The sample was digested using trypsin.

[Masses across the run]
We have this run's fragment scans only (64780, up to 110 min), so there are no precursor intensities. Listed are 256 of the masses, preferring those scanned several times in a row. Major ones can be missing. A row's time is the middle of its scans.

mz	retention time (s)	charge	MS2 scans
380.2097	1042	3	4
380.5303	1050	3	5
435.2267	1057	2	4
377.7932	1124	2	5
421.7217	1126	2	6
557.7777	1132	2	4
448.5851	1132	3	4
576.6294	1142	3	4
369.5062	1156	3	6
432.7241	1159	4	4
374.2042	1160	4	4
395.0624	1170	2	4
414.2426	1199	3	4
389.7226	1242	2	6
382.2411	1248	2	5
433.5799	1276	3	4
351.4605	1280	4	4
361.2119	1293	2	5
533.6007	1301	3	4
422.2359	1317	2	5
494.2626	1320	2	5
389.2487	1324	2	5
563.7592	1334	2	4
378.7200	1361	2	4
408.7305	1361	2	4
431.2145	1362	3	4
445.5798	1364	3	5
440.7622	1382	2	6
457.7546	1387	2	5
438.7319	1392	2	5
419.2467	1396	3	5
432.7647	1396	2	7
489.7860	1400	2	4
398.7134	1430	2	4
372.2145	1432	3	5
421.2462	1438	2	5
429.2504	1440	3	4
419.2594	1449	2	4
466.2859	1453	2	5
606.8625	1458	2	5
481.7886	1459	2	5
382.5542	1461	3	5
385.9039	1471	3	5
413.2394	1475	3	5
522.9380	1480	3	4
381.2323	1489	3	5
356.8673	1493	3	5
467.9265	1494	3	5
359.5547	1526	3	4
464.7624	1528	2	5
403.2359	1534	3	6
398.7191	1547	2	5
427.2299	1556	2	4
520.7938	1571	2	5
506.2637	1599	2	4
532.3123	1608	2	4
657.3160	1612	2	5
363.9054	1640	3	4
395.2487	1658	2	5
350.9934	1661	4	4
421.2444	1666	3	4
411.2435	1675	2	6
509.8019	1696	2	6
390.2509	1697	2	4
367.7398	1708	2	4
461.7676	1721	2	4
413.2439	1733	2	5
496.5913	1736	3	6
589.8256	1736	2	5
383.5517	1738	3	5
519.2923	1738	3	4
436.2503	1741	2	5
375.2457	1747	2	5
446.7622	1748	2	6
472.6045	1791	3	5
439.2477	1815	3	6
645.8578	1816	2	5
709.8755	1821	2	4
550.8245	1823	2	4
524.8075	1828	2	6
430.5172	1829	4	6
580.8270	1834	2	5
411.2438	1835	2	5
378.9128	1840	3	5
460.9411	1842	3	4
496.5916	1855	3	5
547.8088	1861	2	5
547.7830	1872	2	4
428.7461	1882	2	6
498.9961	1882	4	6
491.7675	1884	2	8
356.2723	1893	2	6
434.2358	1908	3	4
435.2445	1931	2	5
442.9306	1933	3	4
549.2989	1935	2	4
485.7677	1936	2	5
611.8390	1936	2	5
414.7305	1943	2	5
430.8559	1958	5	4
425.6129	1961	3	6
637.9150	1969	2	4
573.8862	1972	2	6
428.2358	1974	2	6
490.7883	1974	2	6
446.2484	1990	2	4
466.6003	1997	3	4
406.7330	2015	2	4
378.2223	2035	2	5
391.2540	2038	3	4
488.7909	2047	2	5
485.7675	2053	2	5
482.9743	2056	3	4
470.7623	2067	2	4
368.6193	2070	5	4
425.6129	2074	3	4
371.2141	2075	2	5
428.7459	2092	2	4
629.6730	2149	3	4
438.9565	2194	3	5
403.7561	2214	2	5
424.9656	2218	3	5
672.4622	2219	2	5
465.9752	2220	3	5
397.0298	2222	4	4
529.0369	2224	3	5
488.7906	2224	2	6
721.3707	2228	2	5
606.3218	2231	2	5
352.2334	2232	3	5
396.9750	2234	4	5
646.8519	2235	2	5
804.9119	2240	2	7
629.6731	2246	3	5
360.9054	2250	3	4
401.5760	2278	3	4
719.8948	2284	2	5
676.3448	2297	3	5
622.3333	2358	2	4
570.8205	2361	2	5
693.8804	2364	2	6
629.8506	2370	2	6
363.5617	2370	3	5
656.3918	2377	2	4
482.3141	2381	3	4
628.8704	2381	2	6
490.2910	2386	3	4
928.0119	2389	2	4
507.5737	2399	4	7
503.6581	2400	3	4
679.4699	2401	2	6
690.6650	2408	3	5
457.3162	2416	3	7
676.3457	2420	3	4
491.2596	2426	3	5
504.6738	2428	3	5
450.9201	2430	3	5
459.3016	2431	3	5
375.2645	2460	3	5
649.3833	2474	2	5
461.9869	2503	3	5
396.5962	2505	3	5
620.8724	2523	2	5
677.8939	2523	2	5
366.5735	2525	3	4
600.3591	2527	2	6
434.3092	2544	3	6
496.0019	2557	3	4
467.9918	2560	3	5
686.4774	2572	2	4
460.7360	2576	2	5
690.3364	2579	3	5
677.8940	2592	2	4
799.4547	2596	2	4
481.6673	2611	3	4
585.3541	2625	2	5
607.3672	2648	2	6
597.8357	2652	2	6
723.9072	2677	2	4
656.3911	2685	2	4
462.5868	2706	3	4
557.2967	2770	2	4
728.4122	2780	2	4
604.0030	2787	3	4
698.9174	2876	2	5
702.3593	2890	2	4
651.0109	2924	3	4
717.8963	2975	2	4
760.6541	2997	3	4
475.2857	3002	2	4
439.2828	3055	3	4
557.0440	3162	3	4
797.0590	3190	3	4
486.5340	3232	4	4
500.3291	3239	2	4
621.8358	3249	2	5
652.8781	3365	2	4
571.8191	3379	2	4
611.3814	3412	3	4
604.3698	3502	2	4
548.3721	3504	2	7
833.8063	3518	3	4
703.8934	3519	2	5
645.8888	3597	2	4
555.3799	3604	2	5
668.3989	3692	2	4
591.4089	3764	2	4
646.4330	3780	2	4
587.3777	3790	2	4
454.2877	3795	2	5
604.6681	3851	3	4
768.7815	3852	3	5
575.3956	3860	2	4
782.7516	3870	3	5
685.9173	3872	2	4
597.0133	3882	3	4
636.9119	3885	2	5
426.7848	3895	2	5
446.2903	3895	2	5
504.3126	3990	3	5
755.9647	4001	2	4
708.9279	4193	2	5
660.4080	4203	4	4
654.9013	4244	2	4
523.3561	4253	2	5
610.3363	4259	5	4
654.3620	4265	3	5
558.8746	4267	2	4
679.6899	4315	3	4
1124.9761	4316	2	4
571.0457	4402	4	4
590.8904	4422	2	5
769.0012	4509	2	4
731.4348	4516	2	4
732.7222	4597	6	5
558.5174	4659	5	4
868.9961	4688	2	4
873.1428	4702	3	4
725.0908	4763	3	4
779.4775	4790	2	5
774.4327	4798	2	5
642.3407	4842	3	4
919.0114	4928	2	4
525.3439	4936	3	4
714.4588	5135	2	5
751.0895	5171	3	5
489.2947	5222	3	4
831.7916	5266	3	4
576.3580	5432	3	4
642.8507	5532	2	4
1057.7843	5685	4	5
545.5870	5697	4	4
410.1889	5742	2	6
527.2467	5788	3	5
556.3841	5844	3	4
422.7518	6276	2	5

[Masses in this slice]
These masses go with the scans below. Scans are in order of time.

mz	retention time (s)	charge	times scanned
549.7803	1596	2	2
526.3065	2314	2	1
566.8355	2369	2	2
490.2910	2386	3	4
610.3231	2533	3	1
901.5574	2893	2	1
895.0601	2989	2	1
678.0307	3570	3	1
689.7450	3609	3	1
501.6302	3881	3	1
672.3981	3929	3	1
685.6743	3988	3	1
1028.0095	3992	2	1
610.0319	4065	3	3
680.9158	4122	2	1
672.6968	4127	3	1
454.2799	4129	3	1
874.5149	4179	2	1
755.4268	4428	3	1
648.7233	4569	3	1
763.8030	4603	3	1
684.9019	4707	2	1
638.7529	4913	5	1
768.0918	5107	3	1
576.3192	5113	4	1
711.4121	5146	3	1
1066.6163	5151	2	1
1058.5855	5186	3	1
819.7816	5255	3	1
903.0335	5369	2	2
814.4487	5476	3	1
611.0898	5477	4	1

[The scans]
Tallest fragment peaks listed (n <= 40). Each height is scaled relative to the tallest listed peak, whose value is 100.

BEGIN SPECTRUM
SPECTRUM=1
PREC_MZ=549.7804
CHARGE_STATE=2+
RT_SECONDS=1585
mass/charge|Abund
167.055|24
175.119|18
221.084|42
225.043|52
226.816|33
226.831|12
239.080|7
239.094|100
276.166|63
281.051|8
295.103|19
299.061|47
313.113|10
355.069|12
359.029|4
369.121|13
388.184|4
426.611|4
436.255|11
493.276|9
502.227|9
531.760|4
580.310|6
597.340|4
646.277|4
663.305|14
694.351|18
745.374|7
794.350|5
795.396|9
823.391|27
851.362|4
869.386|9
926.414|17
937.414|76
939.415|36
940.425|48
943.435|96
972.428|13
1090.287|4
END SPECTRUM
Shortlist:
  [TMTpro]-MGSNETR [99%]
Fragment ions:
y1 175.12
y2 276.17
y3-NH3 388.18
b1 436.26
b2 493.28
y4-NH3 502.23
b3 580.31
y6-NH3 646.28
y6 663.31
b4 694.35
a5 795.40
b5 823.39

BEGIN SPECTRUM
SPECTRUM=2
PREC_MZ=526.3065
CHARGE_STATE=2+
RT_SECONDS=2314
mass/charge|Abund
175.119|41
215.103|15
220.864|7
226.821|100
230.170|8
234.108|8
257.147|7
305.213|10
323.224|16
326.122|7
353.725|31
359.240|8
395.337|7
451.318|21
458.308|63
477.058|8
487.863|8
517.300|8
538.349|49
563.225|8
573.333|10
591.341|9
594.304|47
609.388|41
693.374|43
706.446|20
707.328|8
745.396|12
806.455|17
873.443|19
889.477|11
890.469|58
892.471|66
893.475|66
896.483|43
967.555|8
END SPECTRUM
Shortlist:
  [TMTpro]-SSDVLAR [80%]
Fragment ions:
y1 175.12
cleaved tag 305.21
y3 359.24
y4 458.31
prec-H2O++ 517.30
y5 573.33
b3 594.30
b4 693.37
b5 806.46

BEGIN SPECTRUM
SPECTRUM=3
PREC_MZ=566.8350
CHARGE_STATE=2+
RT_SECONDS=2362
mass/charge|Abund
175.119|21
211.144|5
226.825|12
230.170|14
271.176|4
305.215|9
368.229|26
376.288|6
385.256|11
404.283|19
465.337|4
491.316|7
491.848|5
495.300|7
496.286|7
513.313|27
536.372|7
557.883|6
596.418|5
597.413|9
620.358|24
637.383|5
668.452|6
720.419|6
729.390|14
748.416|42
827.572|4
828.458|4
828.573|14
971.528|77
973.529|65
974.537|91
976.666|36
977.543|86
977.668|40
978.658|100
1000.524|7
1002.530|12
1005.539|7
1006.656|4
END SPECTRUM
Shortlist:
  [TMTpro]-VSEQPIR [99%]
Fragment ions:
y1 175.12
y2-NH3 271.18
cleaved tag 305.22
y3-NH3 368.23
a1 376.29
y3 385.26
b1 404.28
b2 491.32
y4-H2O 495.30
y4-NH3 496.29
y4 513.31
b3 620.36
a4 720.42
y6 729.39
b4 748.42

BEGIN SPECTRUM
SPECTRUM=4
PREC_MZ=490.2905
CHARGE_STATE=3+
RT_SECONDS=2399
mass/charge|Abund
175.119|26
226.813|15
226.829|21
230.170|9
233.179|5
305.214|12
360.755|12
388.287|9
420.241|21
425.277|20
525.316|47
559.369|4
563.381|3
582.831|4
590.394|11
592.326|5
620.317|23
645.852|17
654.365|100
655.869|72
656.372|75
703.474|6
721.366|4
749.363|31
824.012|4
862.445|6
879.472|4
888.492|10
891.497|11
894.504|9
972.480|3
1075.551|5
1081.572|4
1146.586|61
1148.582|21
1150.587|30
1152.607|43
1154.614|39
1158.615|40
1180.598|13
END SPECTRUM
Shortlist:
  [TMTpro]-DAEELK[TMTpro]R [95%]
Fragment ions:
y1 175.12
cleaved tag 305.21
y3++ 360.76
b1 420.24
y4++ 425.28
y6++ 525.32
y2-NH3 590.39
a3 592.33
b3 620.32
y3-NH3 703.47
a4 721.37
b4 749.36
b5 862.45

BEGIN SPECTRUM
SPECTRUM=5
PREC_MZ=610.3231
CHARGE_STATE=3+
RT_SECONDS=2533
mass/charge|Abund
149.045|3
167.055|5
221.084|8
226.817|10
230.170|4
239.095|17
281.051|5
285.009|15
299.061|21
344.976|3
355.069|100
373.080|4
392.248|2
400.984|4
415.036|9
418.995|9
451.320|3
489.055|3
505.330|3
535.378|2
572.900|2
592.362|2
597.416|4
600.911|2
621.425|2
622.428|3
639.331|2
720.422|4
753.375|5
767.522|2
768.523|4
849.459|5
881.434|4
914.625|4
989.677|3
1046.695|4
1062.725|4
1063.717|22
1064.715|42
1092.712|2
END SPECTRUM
Shortlist:
  [TMTpro]-SLSQEVQNAQHQR [90%]
Fragment ions:
b1 392.25
b2 505.33
b3 592.36
y5 639.33
b4 720.42
y6 753.38
b5 849.46
y7 881.43

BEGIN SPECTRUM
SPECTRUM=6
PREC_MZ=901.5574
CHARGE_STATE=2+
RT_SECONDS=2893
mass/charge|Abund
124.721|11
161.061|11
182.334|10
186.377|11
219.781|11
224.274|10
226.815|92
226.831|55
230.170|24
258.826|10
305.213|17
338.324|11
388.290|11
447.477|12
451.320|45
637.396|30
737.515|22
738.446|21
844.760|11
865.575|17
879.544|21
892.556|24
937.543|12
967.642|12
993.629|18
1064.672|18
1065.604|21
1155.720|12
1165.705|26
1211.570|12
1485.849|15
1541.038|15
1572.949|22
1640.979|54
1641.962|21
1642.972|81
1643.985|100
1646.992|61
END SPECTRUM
Shortlist:
  [TMTpro]-K[TMTpro]QQATWK[TMTpro] [99%]
Fragment ions:
cleaved tag 305.21
y1 451.32
y2 637.40
b1 737.52
y3 738.45
b2 865.58
prec-H2O++ 892.56
y5 937.54
b3 993.63
b4 1064.67
y6 1065.60

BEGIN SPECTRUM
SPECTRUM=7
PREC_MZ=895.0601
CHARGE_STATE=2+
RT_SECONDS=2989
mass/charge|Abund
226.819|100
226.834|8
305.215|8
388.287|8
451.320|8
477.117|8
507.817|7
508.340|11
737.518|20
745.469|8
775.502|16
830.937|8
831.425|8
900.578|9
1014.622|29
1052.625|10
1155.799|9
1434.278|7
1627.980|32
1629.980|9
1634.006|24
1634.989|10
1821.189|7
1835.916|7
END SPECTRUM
Shortlist:
  [TMTpro]-K[TMTpro]YNPNLK[TMTpro] [90%]
Fragment ions:
cleaved tag 305.22
y1 451.32
b1 737.52
y4 775.50
b2 900.58
b3 1014.62

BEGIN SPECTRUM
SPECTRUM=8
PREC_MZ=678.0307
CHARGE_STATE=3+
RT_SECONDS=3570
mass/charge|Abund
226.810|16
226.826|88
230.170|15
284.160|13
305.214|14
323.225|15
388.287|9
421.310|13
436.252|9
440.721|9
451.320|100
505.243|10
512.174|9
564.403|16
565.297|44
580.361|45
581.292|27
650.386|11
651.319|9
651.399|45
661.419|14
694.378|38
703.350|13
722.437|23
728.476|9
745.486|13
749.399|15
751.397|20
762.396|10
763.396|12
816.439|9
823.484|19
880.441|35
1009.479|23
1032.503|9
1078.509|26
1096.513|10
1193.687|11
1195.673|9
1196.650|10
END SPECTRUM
Shortlist:
  [TMTpro]-M[Oxidation]ELGEESLTAAEK[TMTpro] [99%]
Fragment ions:
cleaved tag 305.21
y1 451.32
y2 580.36
b2 581.29
y3 651.40
b3 694.38
y4 722.44
b4 751.40
b5-CH4SO 816.44
y5 823.48
b5 880.44
b6 1009.48
b7-H2O 1078.51
b7 1096.51

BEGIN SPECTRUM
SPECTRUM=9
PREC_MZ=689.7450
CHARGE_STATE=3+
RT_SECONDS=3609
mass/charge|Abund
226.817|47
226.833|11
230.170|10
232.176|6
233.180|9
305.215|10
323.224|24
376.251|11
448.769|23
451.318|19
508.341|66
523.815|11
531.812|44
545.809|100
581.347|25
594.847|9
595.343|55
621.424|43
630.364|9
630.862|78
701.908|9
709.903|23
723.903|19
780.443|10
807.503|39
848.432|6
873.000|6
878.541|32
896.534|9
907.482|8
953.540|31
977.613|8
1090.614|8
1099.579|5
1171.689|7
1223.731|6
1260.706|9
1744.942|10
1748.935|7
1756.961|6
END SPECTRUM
Shortlist: unknown

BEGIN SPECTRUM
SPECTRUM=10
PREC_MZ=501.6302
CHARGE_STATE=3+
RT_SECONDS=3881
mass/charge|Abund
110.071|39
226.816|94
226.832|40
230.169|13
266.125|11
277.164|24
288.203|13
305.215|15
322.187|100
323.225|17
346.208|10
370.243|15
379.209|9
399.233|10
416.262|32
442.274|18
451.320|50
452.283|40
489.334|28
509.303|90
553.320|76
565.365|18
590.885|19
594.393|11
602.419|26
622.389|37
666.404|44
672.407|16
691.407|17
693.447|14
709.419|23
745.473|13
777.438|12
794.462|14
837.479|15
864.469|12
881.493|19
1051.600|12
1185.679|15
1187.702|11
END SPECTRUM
Shortlist:
  [TMTpro]-FGLSQLHQLR [99%]
Fragment ions:
H immonium 110.07
internal HQ 266.13
y4++ 277.16
y2 288.20
cleaved tag 305.22
internal QLH 379.21
y3-NH3 399.23
y3 416.26
b1 452.28
b2 509.30
y4 553.32
a3 594.39
b3 622.39
y5 666.40
b4-H2O 691.41
b4 709.42
y6-NH3 777.44
y6 794.46
b5 837.48
y7-NH3 864.47
y7 881.49
y9 1051.60

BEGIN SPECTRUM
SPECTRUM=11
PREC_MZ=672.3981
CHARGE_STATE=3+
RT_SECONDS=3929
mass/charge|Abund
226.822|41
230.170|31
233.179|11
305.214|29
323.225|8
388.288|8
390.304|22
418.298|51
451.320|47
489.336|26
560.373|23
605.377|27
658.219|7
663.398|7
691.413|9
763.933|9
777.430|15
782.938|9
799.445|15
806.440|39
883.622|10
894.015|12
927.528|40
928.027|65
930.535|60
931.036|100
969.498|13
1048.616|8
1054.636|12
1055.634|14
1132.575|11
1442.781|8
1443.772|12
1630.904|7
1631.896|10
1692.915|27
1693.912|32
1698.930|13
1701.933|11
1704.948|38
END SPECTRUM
Shortlist:
  [TMTpro]-IAAMDYYK[TMTpro]K[TMTpro] [99%]
Fragment ions:
cleaved tag 305.21
a1 390.30
b1 418.30
y1 451.32
b2 489.34
b3 560.37
y4++ 605.38
b4 691.41
y7++ 763.93
b8++ 782.94
y8++ 799.45
b5 806.44
y2 883.62
b6 969.50
b7 1132.58

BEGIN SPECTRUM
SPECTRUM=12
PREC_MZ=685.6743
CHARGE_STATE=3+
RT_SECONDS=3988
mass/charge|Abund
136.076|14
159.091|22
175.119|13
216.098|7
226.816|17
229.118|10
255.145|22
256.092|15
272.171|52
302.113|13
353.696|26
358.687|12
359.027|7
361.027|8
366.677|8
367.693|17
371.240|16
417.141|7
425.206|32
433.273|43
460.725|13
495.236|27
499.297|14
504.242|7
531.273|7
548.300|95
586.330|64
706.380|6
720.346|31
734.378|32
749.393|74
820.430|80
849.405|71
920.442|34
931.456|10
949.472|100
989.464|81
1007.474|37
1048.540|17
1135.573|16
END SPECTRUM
Shortlist:
  [TMTpro]-QDWDASVEAYSQVPR [99%]
Fragment ions:
Y immonium 136.08
W immonium 159.09
y1 175.12
internal SQ 216.10
internal VE 229.12
y2-NH3 255.15
y2 272.17
internal DW 302.11
y3 371.24
internal DWD 417.14
b1 433.27
y4 499.30
b2-NH3 531.27
b2 548.30
y5 586.33
a3 706.38
b3 734.38
y6 749.39
y7 820.43
b4 849.41
b5 920.44
y8-H2O 931.46
y8 949.47
b6-H2O 989.46
b6 1007.47
y9 1048.54
y10 1135.57

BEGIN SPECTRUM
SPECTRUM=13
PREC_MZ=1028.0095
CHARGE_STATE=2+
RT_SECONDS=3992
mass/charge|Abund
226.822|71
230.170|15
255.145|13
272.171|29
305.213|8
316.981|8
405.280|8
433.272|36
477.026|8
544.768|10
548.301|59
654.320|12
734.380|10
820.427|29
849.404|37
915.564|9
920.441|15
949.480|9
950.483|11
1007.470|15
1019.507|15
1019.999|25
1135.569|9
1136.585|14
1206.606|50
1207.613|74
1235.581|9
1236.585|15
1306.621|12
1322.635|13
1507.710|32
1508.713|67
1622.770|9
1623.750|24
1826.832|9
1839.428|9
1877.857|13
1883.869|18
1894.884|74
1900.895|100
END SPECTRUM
Same neutral mass as scan 12, in a different charge state and at about the same time. Recurring here: that scan's b3, b4, b5, b6, y2, y7, y8 and y10.
Shortlist:
  [TMTpro]-QDWDASVEAYSQVPR [99%]
Fragment ions:
y2-NH3 255.15
y2 272.17
cleaved tag 305.21
a1 405.28
b1 433.27
b2 548.30
b3 734.38
y7 820.43
b4 849.40
b5 920.44
y8 949.48
b6 1007.47
y10 1135.57
y11 1206.61
y11 M+1 1207.61
b8 1235.58
b9 1306.62
y13 1507.71

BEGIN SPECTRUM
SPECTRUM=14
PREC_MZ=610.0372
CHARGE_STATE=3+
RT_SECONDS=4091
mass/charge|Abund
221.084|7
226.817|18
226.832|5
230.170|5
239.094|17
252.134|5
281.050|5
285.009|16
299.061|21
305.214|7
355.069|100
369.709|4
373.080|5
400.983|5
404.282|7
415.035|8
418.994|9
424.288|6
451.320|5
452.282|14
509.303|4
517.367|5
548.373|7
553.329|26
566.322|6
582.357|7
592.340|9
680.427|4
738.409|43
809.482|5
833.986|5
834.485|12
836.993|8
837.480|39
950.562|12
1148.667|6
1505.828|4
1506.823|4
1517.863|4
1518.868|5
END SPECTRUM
Shortlist:
  [TMTpro]-VIYPEAFRPK[TMTpro] [90%]
Fragment ions:
cleaved tag 305.21
b1 404.28
y1 451.32
b2 517.37
y2 548.37
y7-NH3++ 566.32
b3 680.43
y7 1148.67

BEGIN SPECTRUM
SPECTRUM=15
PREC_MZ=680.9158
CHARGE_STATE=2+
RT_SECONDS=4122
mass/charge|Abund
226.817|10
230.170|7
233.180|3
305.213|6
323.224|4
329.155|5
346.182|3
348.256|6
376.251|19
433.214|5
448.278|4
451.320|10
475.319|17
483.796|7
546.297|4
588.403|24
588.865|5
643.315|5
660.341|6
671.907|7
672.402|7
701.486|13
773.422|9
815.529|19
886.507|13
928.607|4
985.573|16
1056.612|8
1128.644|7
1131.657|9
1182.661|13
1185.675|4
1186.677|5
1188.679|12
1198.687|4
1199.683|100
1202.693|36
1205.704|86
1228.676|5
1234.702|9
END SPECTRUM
Shortlist:
  [TMTpro]-AVLLNLSNGR [99%]
Fragment ions:
cleaved tag 305.21
y3-NH3 329.16
y3 346.18
a1 348.26
b1 376.25
y4 433.21
b2 475.32
y5 546.30
b3 588.40
y6-NH3 643.32
y6 660.34
prec-H2O++ 671.91
prec-NH3++ 672.40
b4 701.49
y7 773.42
b5 815.53
y8 886.51
b6 928.61
y9 985.57

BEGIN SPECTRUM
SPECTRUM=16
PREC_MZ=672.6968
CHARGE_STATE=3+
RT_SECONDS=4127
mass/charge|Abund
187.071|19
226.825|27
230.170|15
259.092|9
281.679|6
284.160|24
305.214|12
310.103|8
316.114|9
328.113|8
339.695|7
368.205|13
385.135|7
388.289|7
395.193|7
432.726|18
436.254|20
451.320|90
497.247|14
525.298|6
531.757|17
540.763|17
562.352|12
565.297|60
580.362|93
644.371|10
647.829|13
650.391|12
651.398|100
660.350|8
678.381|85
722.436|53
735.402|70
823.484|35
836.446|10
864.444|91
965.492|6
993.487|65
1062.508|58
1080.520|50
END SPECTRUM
Relative to scan 8, the neutral mass is about 16.00 Da lighter. The peaks in common include that scan's y1, y2, y3, y4 and y5. Moved by the same mass: scan 8's b2 to 565.30, b3 to 678.38, b4 to 735.40, b5 to 864.44, b6 to 993.49.
Shortlist:
  [TMTpro]-MELGEESLTAAEK[TMTpro] [99%]
Fragment ions:
internal GE 187.07
internal EE 259.09
y2-H2O++ 281.68
cleaved tag 305.21
internal GEE 316.11
b1 436.25
y1 451.32
y2-H2O 562.35
b2 565.30
y2 580.36
a3 650.39
y3 651.40
b3 678.38
y4 722.44
b4 735.40
y5 823.48
a5 836.45
b5 864.44
a6 965.49
b6 993.49
b7-H2O 1062.51
b7 1080.52

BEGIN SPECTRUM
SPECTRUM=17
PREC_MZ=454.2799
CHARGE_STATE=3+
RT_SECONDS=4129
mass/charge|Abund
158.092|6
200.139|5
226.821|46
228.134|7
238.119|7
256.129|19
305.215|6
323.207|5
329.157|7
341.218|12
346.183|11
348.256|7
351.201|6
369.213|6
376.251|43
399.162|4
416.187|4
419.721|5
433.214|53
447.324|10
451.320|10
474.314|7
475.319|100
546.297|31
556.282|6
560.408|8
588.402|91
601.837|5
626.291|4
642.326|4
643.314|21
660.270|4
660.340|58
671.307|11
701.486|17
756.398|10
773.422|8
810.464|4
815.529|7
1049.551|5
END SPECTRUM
Same neutral mass as scan 15, in a different charge state and at about the same time. Shared peaks include scan 15's b3, b4, b5, y3, y4, y5, y6 and y7.
Shortlist:
  [TMTpro]-AVLLNLSNGR [99%]
Fragment ions:
y1-NH3 158.09
internal LN-CO 200.14
internal LN 228.13
cleaved tag 305.22
y3-NH3 329.16
internal LLN 341.22
y3 346.18
a1 348.26
b1 376.25
y4-NH3 416.19
y4 433.21
a2 447.32
b2 475.32
y5 546.30
a3 560.41
b3 588.40
y6-H2O 642.33
y6-NH3 643.31
y6 660.34
b4 701.49
y7-NH3 756.40
y7 773.42
b5 815.53

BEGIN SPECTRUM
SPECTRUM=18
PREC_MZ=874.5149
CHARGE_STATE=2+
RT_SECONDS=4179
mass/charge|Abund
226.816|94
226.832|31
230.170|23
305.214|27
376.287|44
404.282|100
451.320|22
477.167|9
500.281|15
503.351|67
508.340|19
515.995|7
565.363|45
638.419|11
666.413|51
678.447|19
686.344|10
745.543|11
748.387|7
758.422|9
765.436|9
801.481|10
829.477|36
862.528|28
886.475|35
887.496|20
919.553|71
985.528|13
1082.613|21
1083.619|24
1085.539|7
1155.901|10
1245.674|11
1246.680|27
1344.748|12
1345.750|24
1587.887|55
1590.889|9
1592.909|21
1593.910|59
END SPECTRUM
Shortlist:
  [TMTpro]-VVYYGPSLGGK[TMTpro] [99%]
Fragment ions:
cleaved tag 305.21
a1 376.29
b1 404.28
y1 451.32
b2 503.35
y2 508.34
y3 565.36
a3 638.42
b3 666.41
y4 678.45
a4 801.48
b4 829.48
y6 862.53
y7 919.55
y8 1082.61
y8 M+1 1083.62
y9 1245.67
y10 1344.75

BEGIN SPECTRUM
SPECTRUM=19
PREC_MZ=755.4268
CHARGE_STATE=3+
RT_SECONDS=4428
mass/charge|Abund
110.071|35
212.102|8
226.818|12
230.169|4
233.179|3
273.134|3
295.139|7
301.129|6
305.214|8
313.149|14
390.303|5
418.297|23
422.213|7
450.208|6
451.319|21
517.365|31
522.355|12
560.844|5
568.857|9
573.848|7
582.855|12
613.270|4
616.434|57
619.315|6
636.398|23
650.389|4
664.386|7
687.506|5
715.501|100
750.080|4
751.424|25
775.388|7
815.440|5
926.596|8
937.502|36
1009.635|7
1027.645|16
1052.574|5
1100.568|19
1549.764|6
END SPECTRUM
Shortlist:
  [TMTpro]-LVVVPNTHYWDNAK[TMTpro] [99%]
Fragment ions:
H immonium 110.07
internal PN 212.10
internal HY-CO 273.13
internal PNT-H2O 295.14
internal HY 301.13
cleaved tag 305.21
internal PNT 313.15
a1 390.30
b1 418.30
internal PNTH 450.21
y1 451.32
b2 517.37
y2 522.36
b8-H2O++ 573.85
b8++ 582.86
internal PNTHY 613.27
b3 616.43
y7++ 619.32
y3 636.40
b9++ 664.39
a4 687.51
b4 715.50
y4 751.42
y10++ 775.39
b6 926.60
y5 937.50
b7-H2O 1009.64
b7 1027.65
y6 1100.57
y10 1549.76

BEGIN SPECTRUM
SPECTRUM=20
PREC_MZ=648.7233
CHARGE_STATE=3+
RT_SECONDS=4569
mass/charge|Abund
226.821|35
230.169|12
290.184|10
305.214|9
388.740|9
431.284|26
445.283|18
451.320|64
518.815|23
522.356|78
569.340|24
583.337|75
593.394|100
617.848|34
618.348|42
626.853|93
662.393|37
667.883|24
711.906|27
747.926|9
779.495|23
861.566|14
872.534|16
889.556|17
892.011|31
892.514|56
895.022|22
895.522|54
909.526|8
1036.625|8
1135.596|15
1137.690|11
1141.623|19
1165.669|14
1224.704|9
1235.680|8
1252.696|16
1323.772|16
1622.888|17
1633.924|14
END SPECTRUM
Shortlist:
  [TMTpro]-RFAPIFESVAAK[TMTpro] [99%]
Fragment ions:
cleaved tag 305.21
b4++ 388.74
b5++ 445.28
y1 451.32
b6++ 518.82
y2 522.36
b7++ 583.34
y3 593.39
b8-H2O++ 617.85
b8-H2O++ M+1 618.35
b8++ 626.85
b3-NH3 662.39
b10++ 711.91
y5 779.50
a5 861.57
b5-NH3 872.53
b5 889.56
b6 1036.63
b7 1165.67
a8 1224.70
b8-NH3 1235.68
b8 1252.70

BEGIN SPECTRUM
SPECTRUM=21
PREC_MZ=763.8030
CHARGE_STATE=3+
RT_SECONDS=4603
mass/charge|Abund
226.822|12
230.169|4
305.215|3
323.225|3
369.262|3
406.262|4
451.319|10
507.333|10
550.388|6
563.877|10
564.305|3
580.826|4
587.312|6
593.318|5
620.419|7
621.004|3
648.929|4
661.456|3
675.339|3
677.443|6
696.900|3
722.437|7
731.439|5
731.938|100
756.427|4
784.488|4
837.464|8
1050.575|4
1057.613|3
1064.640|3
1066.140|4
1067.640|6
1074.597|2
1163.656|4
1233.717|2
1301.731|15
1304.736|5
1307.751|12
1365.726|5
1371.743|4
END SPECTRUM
Shortlist:
  [TMTpro]-K[TMTpro]LYILGGVN[Deamidated]GDVK[TMTpro] [99%]
Fragment ions:
cleaved tag 305.22
b1++ 369.26
y1 451.32
b3++ 507.33
y2 550.39
b4++ 563.88
b5++ 620.42
b6++ 648.93
b7++ 677.44
y4 722.44
b9++ 784.49
y5 837.46
y8 1050.58
y9 1163.66

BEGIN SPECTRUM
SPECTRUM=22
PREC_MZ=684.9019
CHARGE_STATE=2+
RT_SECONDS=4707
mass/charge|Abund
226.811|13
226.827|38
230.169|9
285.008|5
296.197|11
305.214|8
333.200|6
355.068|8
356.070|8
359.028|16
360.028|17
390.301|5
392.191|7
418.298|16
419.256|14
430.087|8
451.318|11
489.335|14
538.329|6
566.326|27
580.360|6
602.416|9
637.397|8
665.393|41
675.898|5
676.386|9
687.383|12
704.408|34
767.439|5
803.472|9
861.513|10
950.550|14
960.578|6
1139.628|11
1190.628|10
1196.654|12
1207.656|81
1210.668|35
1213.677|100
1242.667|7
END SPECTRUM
Shortlist:
  [TMTpro]-NFVPVVFSR [99%]
Fragment ions:
internal VPV 296.20
cleaved tag 305.21
y3-NH3 392.19
b1 419.26
a2 538.33
b2 566.33
a3 637.40
b3 665.39
prec-H2O++ 675.90
prec-NH3++ 676.39
y6-NH3 687.38
y6 704.41
y7 803.47
b5 861.51
y8 950.55
b6 960.58

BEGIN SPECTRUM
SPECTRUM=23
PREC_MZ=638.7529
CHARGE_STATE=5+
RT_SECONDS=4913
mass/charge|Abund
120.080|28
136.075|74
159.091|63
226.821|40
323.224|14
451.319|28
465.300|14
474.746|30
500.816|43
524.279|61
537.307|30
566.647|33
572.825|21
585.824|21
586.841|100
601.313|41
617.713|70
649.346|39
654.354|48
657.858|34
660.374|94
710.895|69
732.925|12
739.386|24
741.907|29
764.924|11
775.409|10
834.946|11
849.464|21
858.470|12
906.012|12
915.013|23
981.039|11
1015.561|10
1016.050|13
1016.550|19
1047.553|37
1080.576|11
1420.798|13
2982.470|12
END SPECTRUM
Shortlist:
  [TMTpro]-HYQTNVPGIYAIGDVIAGPM[Oxidation]LAHK[TMTpro] [90%]
Fragment ions:
Y immonium 136.08
y1 451.32
b5++ 474.75
b6++ 524.28
y7++ 537.31
y8++ 572.83
b8++ 601.31
b9-NH3++ 649.35
b9++ 657.86
y12-CH4SO++ 732.93
b10++ 739.39
y12++ 764.92
b6 1047.55

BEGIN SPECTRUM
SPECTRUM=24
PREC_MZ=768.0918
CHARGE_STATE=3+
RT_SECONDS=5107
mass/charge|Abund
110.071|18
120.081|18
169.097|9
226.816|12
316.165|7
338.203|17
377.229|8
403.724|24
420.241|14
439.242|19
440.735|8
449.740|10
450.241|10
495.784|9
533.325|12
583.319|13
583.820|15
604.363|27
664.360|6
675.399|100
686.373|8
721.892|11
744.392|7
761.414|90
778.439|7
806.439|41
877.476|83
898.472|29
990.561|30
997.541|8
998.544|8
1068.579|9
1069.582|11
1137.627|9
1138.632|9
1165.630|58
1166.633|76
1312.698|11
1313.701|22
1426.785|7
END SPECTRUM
Shortlist:
  [TMTpro]-DIAAMAIFPAVHPLTSTSR [99%]
Fragment ions:
H immonium 110.07
F immonium 120.08
internal PA 169.10
internal FPA 316.17
b1 420.24
y8-H2O++ 440.74
y8++ 449.74
y8++ M+1 450.24
b2 533.33
y11++ 583.32
y11++ M+1 583.82
b3 604.36
y6 664.36
b4 675.40
y7-NH3 744.39
y7 761.41
a5 778.44
b5 806.44
b6 877.48
y8 898.47
b7 990.56
y9 997.54
y9 M+1 998.54
y10 1068.58
y10 M+1 1069.58
b8 1137.63
b8 M+1 1138.63
y11 1165.63
y11 M+1 1166.63
y12 1312.70

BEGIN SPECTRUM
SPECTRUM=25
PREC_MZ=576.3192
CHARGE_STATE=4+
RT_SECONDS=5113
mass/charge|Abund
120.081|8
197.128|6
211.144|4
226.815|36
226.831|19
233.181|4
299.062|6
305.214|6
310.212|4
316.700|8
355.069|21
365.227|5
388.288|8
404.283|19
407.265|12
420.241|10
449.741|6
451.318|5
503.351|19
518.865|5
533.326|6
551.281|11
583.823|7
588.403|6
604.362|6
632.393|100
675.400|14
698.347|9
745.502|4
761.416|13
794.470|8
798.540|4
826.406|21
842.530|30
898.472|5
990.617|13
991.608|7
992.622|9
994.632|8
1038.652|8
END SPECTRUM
The same neutral mass as scan 24, in a different charge state and at about the same time. The peaks in common include scan 24's b1, b2, b3, b4, y7, y8 and y8++.
Shortlist:
  [TMTpro]-DIAAMAIFPAVHPLTSTSR [90%]
Fragment ions:
F immonium 120.08
cleaved tag 305.21
b1 420.24
y8++ 449.74
b2 533.33
y5 551.28
b3 604.36
b4 675.40
y7 761.42
y8 898.47

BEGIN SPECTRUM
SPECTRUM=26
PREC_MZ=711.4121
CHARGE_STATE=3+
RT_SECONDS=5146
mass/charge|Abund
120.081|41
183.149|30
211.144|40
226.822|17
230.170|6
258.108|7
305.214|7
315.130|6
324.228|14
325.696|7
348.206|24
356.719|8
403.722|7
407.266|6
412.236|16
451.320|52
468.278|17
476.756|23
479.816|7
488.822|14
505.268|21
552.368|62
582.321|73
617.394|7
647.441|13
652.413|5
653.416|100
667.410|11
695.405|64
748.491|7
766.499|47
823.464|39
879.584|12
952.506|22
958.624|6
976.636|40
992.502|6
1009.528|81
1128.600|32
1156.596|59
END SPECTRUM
Shortlist:
  [TMTpro]-YNLQEGFPLLTTK[TMTpro] [99%]
Fragment ions:
F immonium 120.08
internal PL-CO 183.15
internal PL 211.14
internal QE 258.11
cleaved tag 305.21
internal QEG 315.13
internal PLL 324.23
y1 451.32
b1 468.28
y6-H2O++ 479.82
y6++ 488.82
y2 552.37
b2 582.32
y3 653.42
a3 667.41
b3 695.41
y4-H2O 748.49
y4 766.50
b4 823.46
y5 879.58
b5 952.51
y6-H2O 958.62
y6 976.64
b6-NH3 992.50
b6 1009.53
a7 1128.60
b7 1156.60

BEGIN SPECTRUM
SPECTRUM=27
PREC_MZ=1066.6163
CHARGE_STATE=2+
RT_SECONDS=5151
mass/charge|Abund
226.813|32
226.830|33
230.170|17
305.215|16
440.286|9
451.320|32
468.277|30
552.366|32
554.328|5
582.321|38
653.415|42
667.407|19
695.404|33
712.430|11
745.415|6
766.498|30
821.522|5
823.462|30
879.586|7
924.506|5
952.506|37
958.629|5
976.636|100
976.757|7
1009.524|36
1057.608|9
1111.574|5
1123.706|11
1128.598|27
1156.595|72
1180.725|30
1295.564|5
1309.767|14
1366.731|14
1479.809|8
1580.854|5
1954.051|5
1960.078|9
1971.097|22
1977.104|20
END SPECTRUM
Same neutral mass as scan 26, in a different charge state and at about the same time. Shared peaks include scan 26's b6, b7, y1, y2, y3, y4, y5 and y6.
Shortlist:
  [TMTpro]-YNLQEGFPLLTTK[TMTpro] [99%]
Fragment ions:
cleaved tag 305.22
a1 440.29
y1 451.32
b1 468.28
y2 552.37
a2 554.33
b2 582.32
y3 653.42
a3 667.41
b3 695.40
y4 766.50
b4 823.46
y5 879.59
a5 924.51
b5 952.51
y6-H2O 958.63
y6 976.64
b6 1009.52
prec-H2O++ 1057.61
y7 1123.71
a7 1128.60
b7 1156.60
y8 1180.73
y9 1309.77
b9 1366.73
b10 1479.81
b11 1580.85

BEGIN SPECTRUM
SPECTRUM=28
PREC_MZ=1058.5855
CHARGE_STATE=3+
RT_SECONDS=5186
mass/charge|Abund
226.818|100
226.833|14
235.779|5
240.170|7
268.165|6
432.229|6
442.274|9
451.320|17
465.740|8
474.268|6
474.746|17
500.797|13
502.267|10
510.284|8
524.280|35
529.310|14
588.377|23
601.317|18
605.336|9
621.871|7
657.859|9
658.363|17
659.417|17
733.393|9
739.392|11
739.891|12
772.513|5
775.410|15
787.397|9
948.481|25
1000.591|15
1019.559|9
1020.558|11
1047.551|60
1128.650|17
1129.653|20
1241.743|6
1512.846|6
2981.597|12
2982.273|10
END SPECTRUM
Compared with scan 23, this peptide measures about 15.99 Da lighter. Shared peaks include scan 23's b5++, b6, b6++, b8++, b9++, b10++ and y1. Shifted by that mass, divided by the ion's charge: that scan's y7++ to 529.31.
Shortlist:
  [TMTpro]-HYQTNVPGIYAIGDVIAGPMLAHK[TMTpro] [99%]
Fragment ions:
internal PGI 268.17
b1 442.27
y1 451.32
b5-H2O++ 465.74
b5++ 474.75
y6++ 500.80
internal PGIYA 502.27
b6++ 524.28
y7++ 529.31
y2 588.38
b8++ 601.32
b2 605.34
b9++ 657.86
y3 659.42
b3 733.39
b10++ 739.39
b10++ M+1 739.89
b5 948.48
y6 1000.59
a6 1019.56
a6 M+1 1020.56
b6 1047.55
y8 1128.65
y8 M+1 1129.65
y9 1241.74
y12 1512.85

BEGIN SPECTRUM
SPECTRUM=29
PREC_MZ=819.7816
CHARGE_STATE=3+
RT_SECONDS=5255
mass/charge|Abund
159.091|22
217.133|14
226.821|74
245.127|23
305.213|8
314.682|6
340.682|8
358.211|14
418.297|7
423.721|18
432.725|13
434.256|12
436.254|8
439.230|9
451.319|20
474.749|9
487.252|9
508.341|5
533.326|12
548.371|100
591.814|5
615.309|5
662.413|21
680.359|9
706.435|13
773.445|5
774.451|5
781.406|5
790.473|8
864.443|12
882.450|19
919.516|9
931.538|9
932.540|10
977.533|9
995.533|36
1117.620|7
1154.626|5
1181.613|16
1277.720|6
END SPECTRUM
Shortlist:
  [TMTpro]-EVM[Oxidation]TTLWPFLEQNPK[TMTpro] [99%]
Fragment ions:
W immonium 159.09
internal PF-CO 217.13
internal PF 245.13
cleaved tag 305.21
internal PFL 358.21
b1 434.26
y1 451.32
internal PFLE 487.25
b2 533.33
y2 548.37
internal PFLEQ 615.31
y3 662.41
b3 680.36
y4-NH3 773.45
y4-NH3 M+1 774.45
b4 781.41
y4 790.47
b5-H2O 864.44
b5 882.45
y5 919.52
b6-CH4SO 931.54
b6-CH4SO M+1 932.54
b6-H2O 977.53
b6 995.53
b7-CH4SO 1117.62
b7 1181.61

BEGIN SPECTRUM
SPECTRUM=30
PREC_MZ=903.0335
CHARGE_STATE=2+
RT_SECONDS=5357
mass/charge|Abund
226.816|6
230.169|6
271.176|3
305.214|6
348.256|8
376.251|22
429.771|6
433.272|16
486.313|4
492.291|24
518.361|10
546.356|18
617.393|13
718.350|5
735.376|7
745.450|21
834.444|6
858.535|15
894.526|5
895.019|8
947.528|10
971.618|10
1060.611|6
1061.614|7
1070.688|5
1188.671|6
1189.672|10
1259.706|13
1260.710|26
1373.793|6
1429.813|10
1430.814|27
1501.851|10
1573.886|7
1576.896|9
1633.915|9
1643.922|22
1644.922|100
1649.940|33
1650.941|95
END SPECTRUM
Shortlist:
  [TMTpro]-AGIAQILVNEGFIR [99%]
Fragment ions:
y2-NH3 271.18
cleaved tag 305.21
a1 348.26
b1 376.25
b2 433.27
y4 492.29
a3 518.36
b3 546.36
b4 617.39
y6-NH3 718.35
y6 735.38
b5 745.45
y7 834.44
b6 858.54
prec-NH3++ 894.53
y8 947.53
b7 971.62
y9 1060.61
y9 M+1 1061.61
b8 1070.69
y10 1188.67
y11 1259.71
y13 1429.81

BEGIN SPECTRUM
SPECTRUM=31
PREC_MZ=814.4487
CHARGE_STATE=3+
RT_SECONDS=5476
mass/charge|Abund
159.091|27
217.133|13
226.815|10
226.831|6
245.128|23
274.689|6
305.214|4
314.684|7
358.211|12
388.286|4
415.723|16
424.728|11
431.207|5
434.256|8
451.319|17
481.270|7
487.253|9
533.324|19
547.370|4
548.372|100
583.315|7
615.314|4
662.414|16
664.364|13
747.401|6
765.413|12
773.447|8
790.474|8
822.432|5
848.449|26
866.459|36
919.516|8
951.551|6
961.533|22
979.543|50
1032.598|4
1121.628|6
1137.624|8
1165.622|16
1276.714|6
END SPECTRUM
Compared with scan 29, the neutral mass is about 16.00 Da lighter. Recurring here: that scan's b1, b2, y1, y2, y3, y4 and y5. Moved by the same mass: scan 29's b3 to 664.36, b4 to 765.41, b5 to 866.46, b6 to 979.54, b7 to 1165.62.
Shortlist:
  [TMTpro]-EVMTTLWPFLEQNPK[TMTpro] [99%]
Fragment ions:
W immonium 159.09
internal PF-CO 217.13
internal PF 245.13
y2++ 274.69
cleaved tag 305.21
internal PFL 358.21
internal WPF 431.21
b1 434.26
y1 451.32
internal PFLE 487.25
b2 533.32
y2 548.37
internal PFLEQ 615.31
y3 662.41
b3 664.36
b4-H2O 747.40
b4 765.41
y4-NH3 773.45
y4 790.47
b5-H2O 848.45
b5 866.46
y5 919.52
a6 951.55
b6-H2O 961.53
b6 979.54
y6 1032.60
a7 1137.62
b7 1165.62
y8 1276.71

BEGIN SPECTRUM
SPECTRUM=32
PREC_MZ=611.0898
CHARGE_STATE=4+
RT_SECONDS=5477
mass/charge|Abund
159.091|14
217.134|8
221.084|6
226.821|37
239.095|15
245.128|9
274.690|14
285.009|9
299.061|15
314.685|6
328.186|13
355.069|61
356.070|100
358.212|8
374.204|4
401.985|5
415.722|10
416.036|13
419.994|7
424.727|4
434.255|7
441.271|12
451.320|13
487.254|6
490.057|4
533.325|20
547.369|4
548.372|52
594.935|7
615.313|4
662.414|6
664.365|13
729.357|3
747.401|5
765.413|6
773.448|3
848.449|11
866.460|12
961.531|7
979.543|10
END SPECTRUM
The same neutral mass as scan 31, at another charge and at about the same time. The peaks in common include that scan's b3, b4, b5, b6, y1, y2, y2++ and y3.
Shortlist:
  [TMTpro]-EVMTTLWPFLEQNPK[TMTpro] [99%]
Fragment ions:
W immonium 159.09
y2++ 274.69
internal PFL 358.21
b1 434.26
y1 451.32
internal PFLE 487.25
b2 533.33
y2 548.37
internal PFLEQ 615.31
y3 662.41
b3 664.37
internal PFLEQN 729.36
b4-H2O 747.40
b4 765.41
y4-NH3 773.45
b5-H2O 848.45
b5 866.46
b6-H2O 961.53
b6 979.54

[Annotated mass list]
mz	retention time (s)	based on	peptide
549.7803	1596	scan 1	[TMTpro]-MGSNETR
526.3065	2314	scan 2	[TMTpro]-SSDVLAR (uncertain)
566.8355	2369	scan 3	[TMTpro]-VSEQPIR
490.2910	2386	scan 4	[TMTpro]-DAEELK[TMTpro]R
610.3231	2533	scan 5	[TMTpro]-SLSQEVQNAQHQR
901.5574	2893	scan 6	[TMTpro]-K[TMTpro]QQATWK[TMTpro]
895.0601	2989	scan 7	[TMTpro]-K[TMTpro]YNPNLK[TMTpro]
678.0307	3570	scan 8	[TMTpro]-M[Oxidation]ELGEESLTAAEK[TMTpro]
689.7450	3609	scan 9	unassigned
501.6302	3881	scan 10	[TMTpro]-FGLSQLHQLR
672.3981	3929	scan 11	[TMTpro]-IAAMDYYK[TMTpro]K[TMTpro]
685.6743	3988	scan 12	[TMTpro]-QDWDASVEAYSQVPR
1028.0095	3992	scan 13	[TMTpro]-QDWDASVEAYSQVPR
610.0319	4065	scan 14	[TMTpro]-VIYPEAFRPK[TMTpro]
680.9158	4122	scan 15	[TMTpro]-AVLLNLSNGR
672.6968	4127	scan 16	[TMTpro]-MELGEESLTAAEK[TMTpro]
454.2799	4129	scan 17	[TMTpro]-AVLLNLSNGR
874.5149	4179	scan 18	[TMTpro]-VVYYGPSLGGK[TMTpro]
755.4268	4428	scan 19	[TMTpro]-LVVVPNTHYWDNAK[TMTpro]
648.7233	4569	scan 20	[TMTpro]-RFAPIFESVAAK[TMTpro]
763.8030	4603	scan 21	[TMTpro]-K[TMTpro]LYILGGVN[Deamidated]GDVK[TMTpro]
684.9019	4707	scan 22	[TMTpro]-NFVPVVFSR
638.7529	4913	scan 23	[TMTpro]-HYQTNVPGIYAIGDVIAGPM[Oxidation]LAHK[TMTpro]
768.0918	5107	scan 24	[TMTpro]-DIAAMAIFPAVHPLTSTSR
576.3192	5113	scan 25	[TMTpro]-DIAAMAIFPAVHPLTSTSR
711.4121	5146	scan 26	[TMTpro]-YNLQEGFPLLTTK[TMTpro]
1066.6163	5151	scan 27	[TMTpro]-YNLQEGFPLLTTK[TMTpro]
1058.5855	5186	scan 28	[TMTpro]-HYQTNVPGIYAIGDVIAGPMLAHK[TMTpro]
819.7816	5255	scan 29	[TMTpro]-EVM[Oxidation]TTLWPFLEQNPK[TMTpro]
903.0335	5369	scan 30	[TMTpro]-AGIAQILVNEGFIR
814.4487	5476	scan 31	[TMTpro]-EVMTTLWPFLEQNPK[TMTpro]
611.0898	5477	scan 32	[TMTpro]-EVMTTLWPFLEQNPK[TMTpro]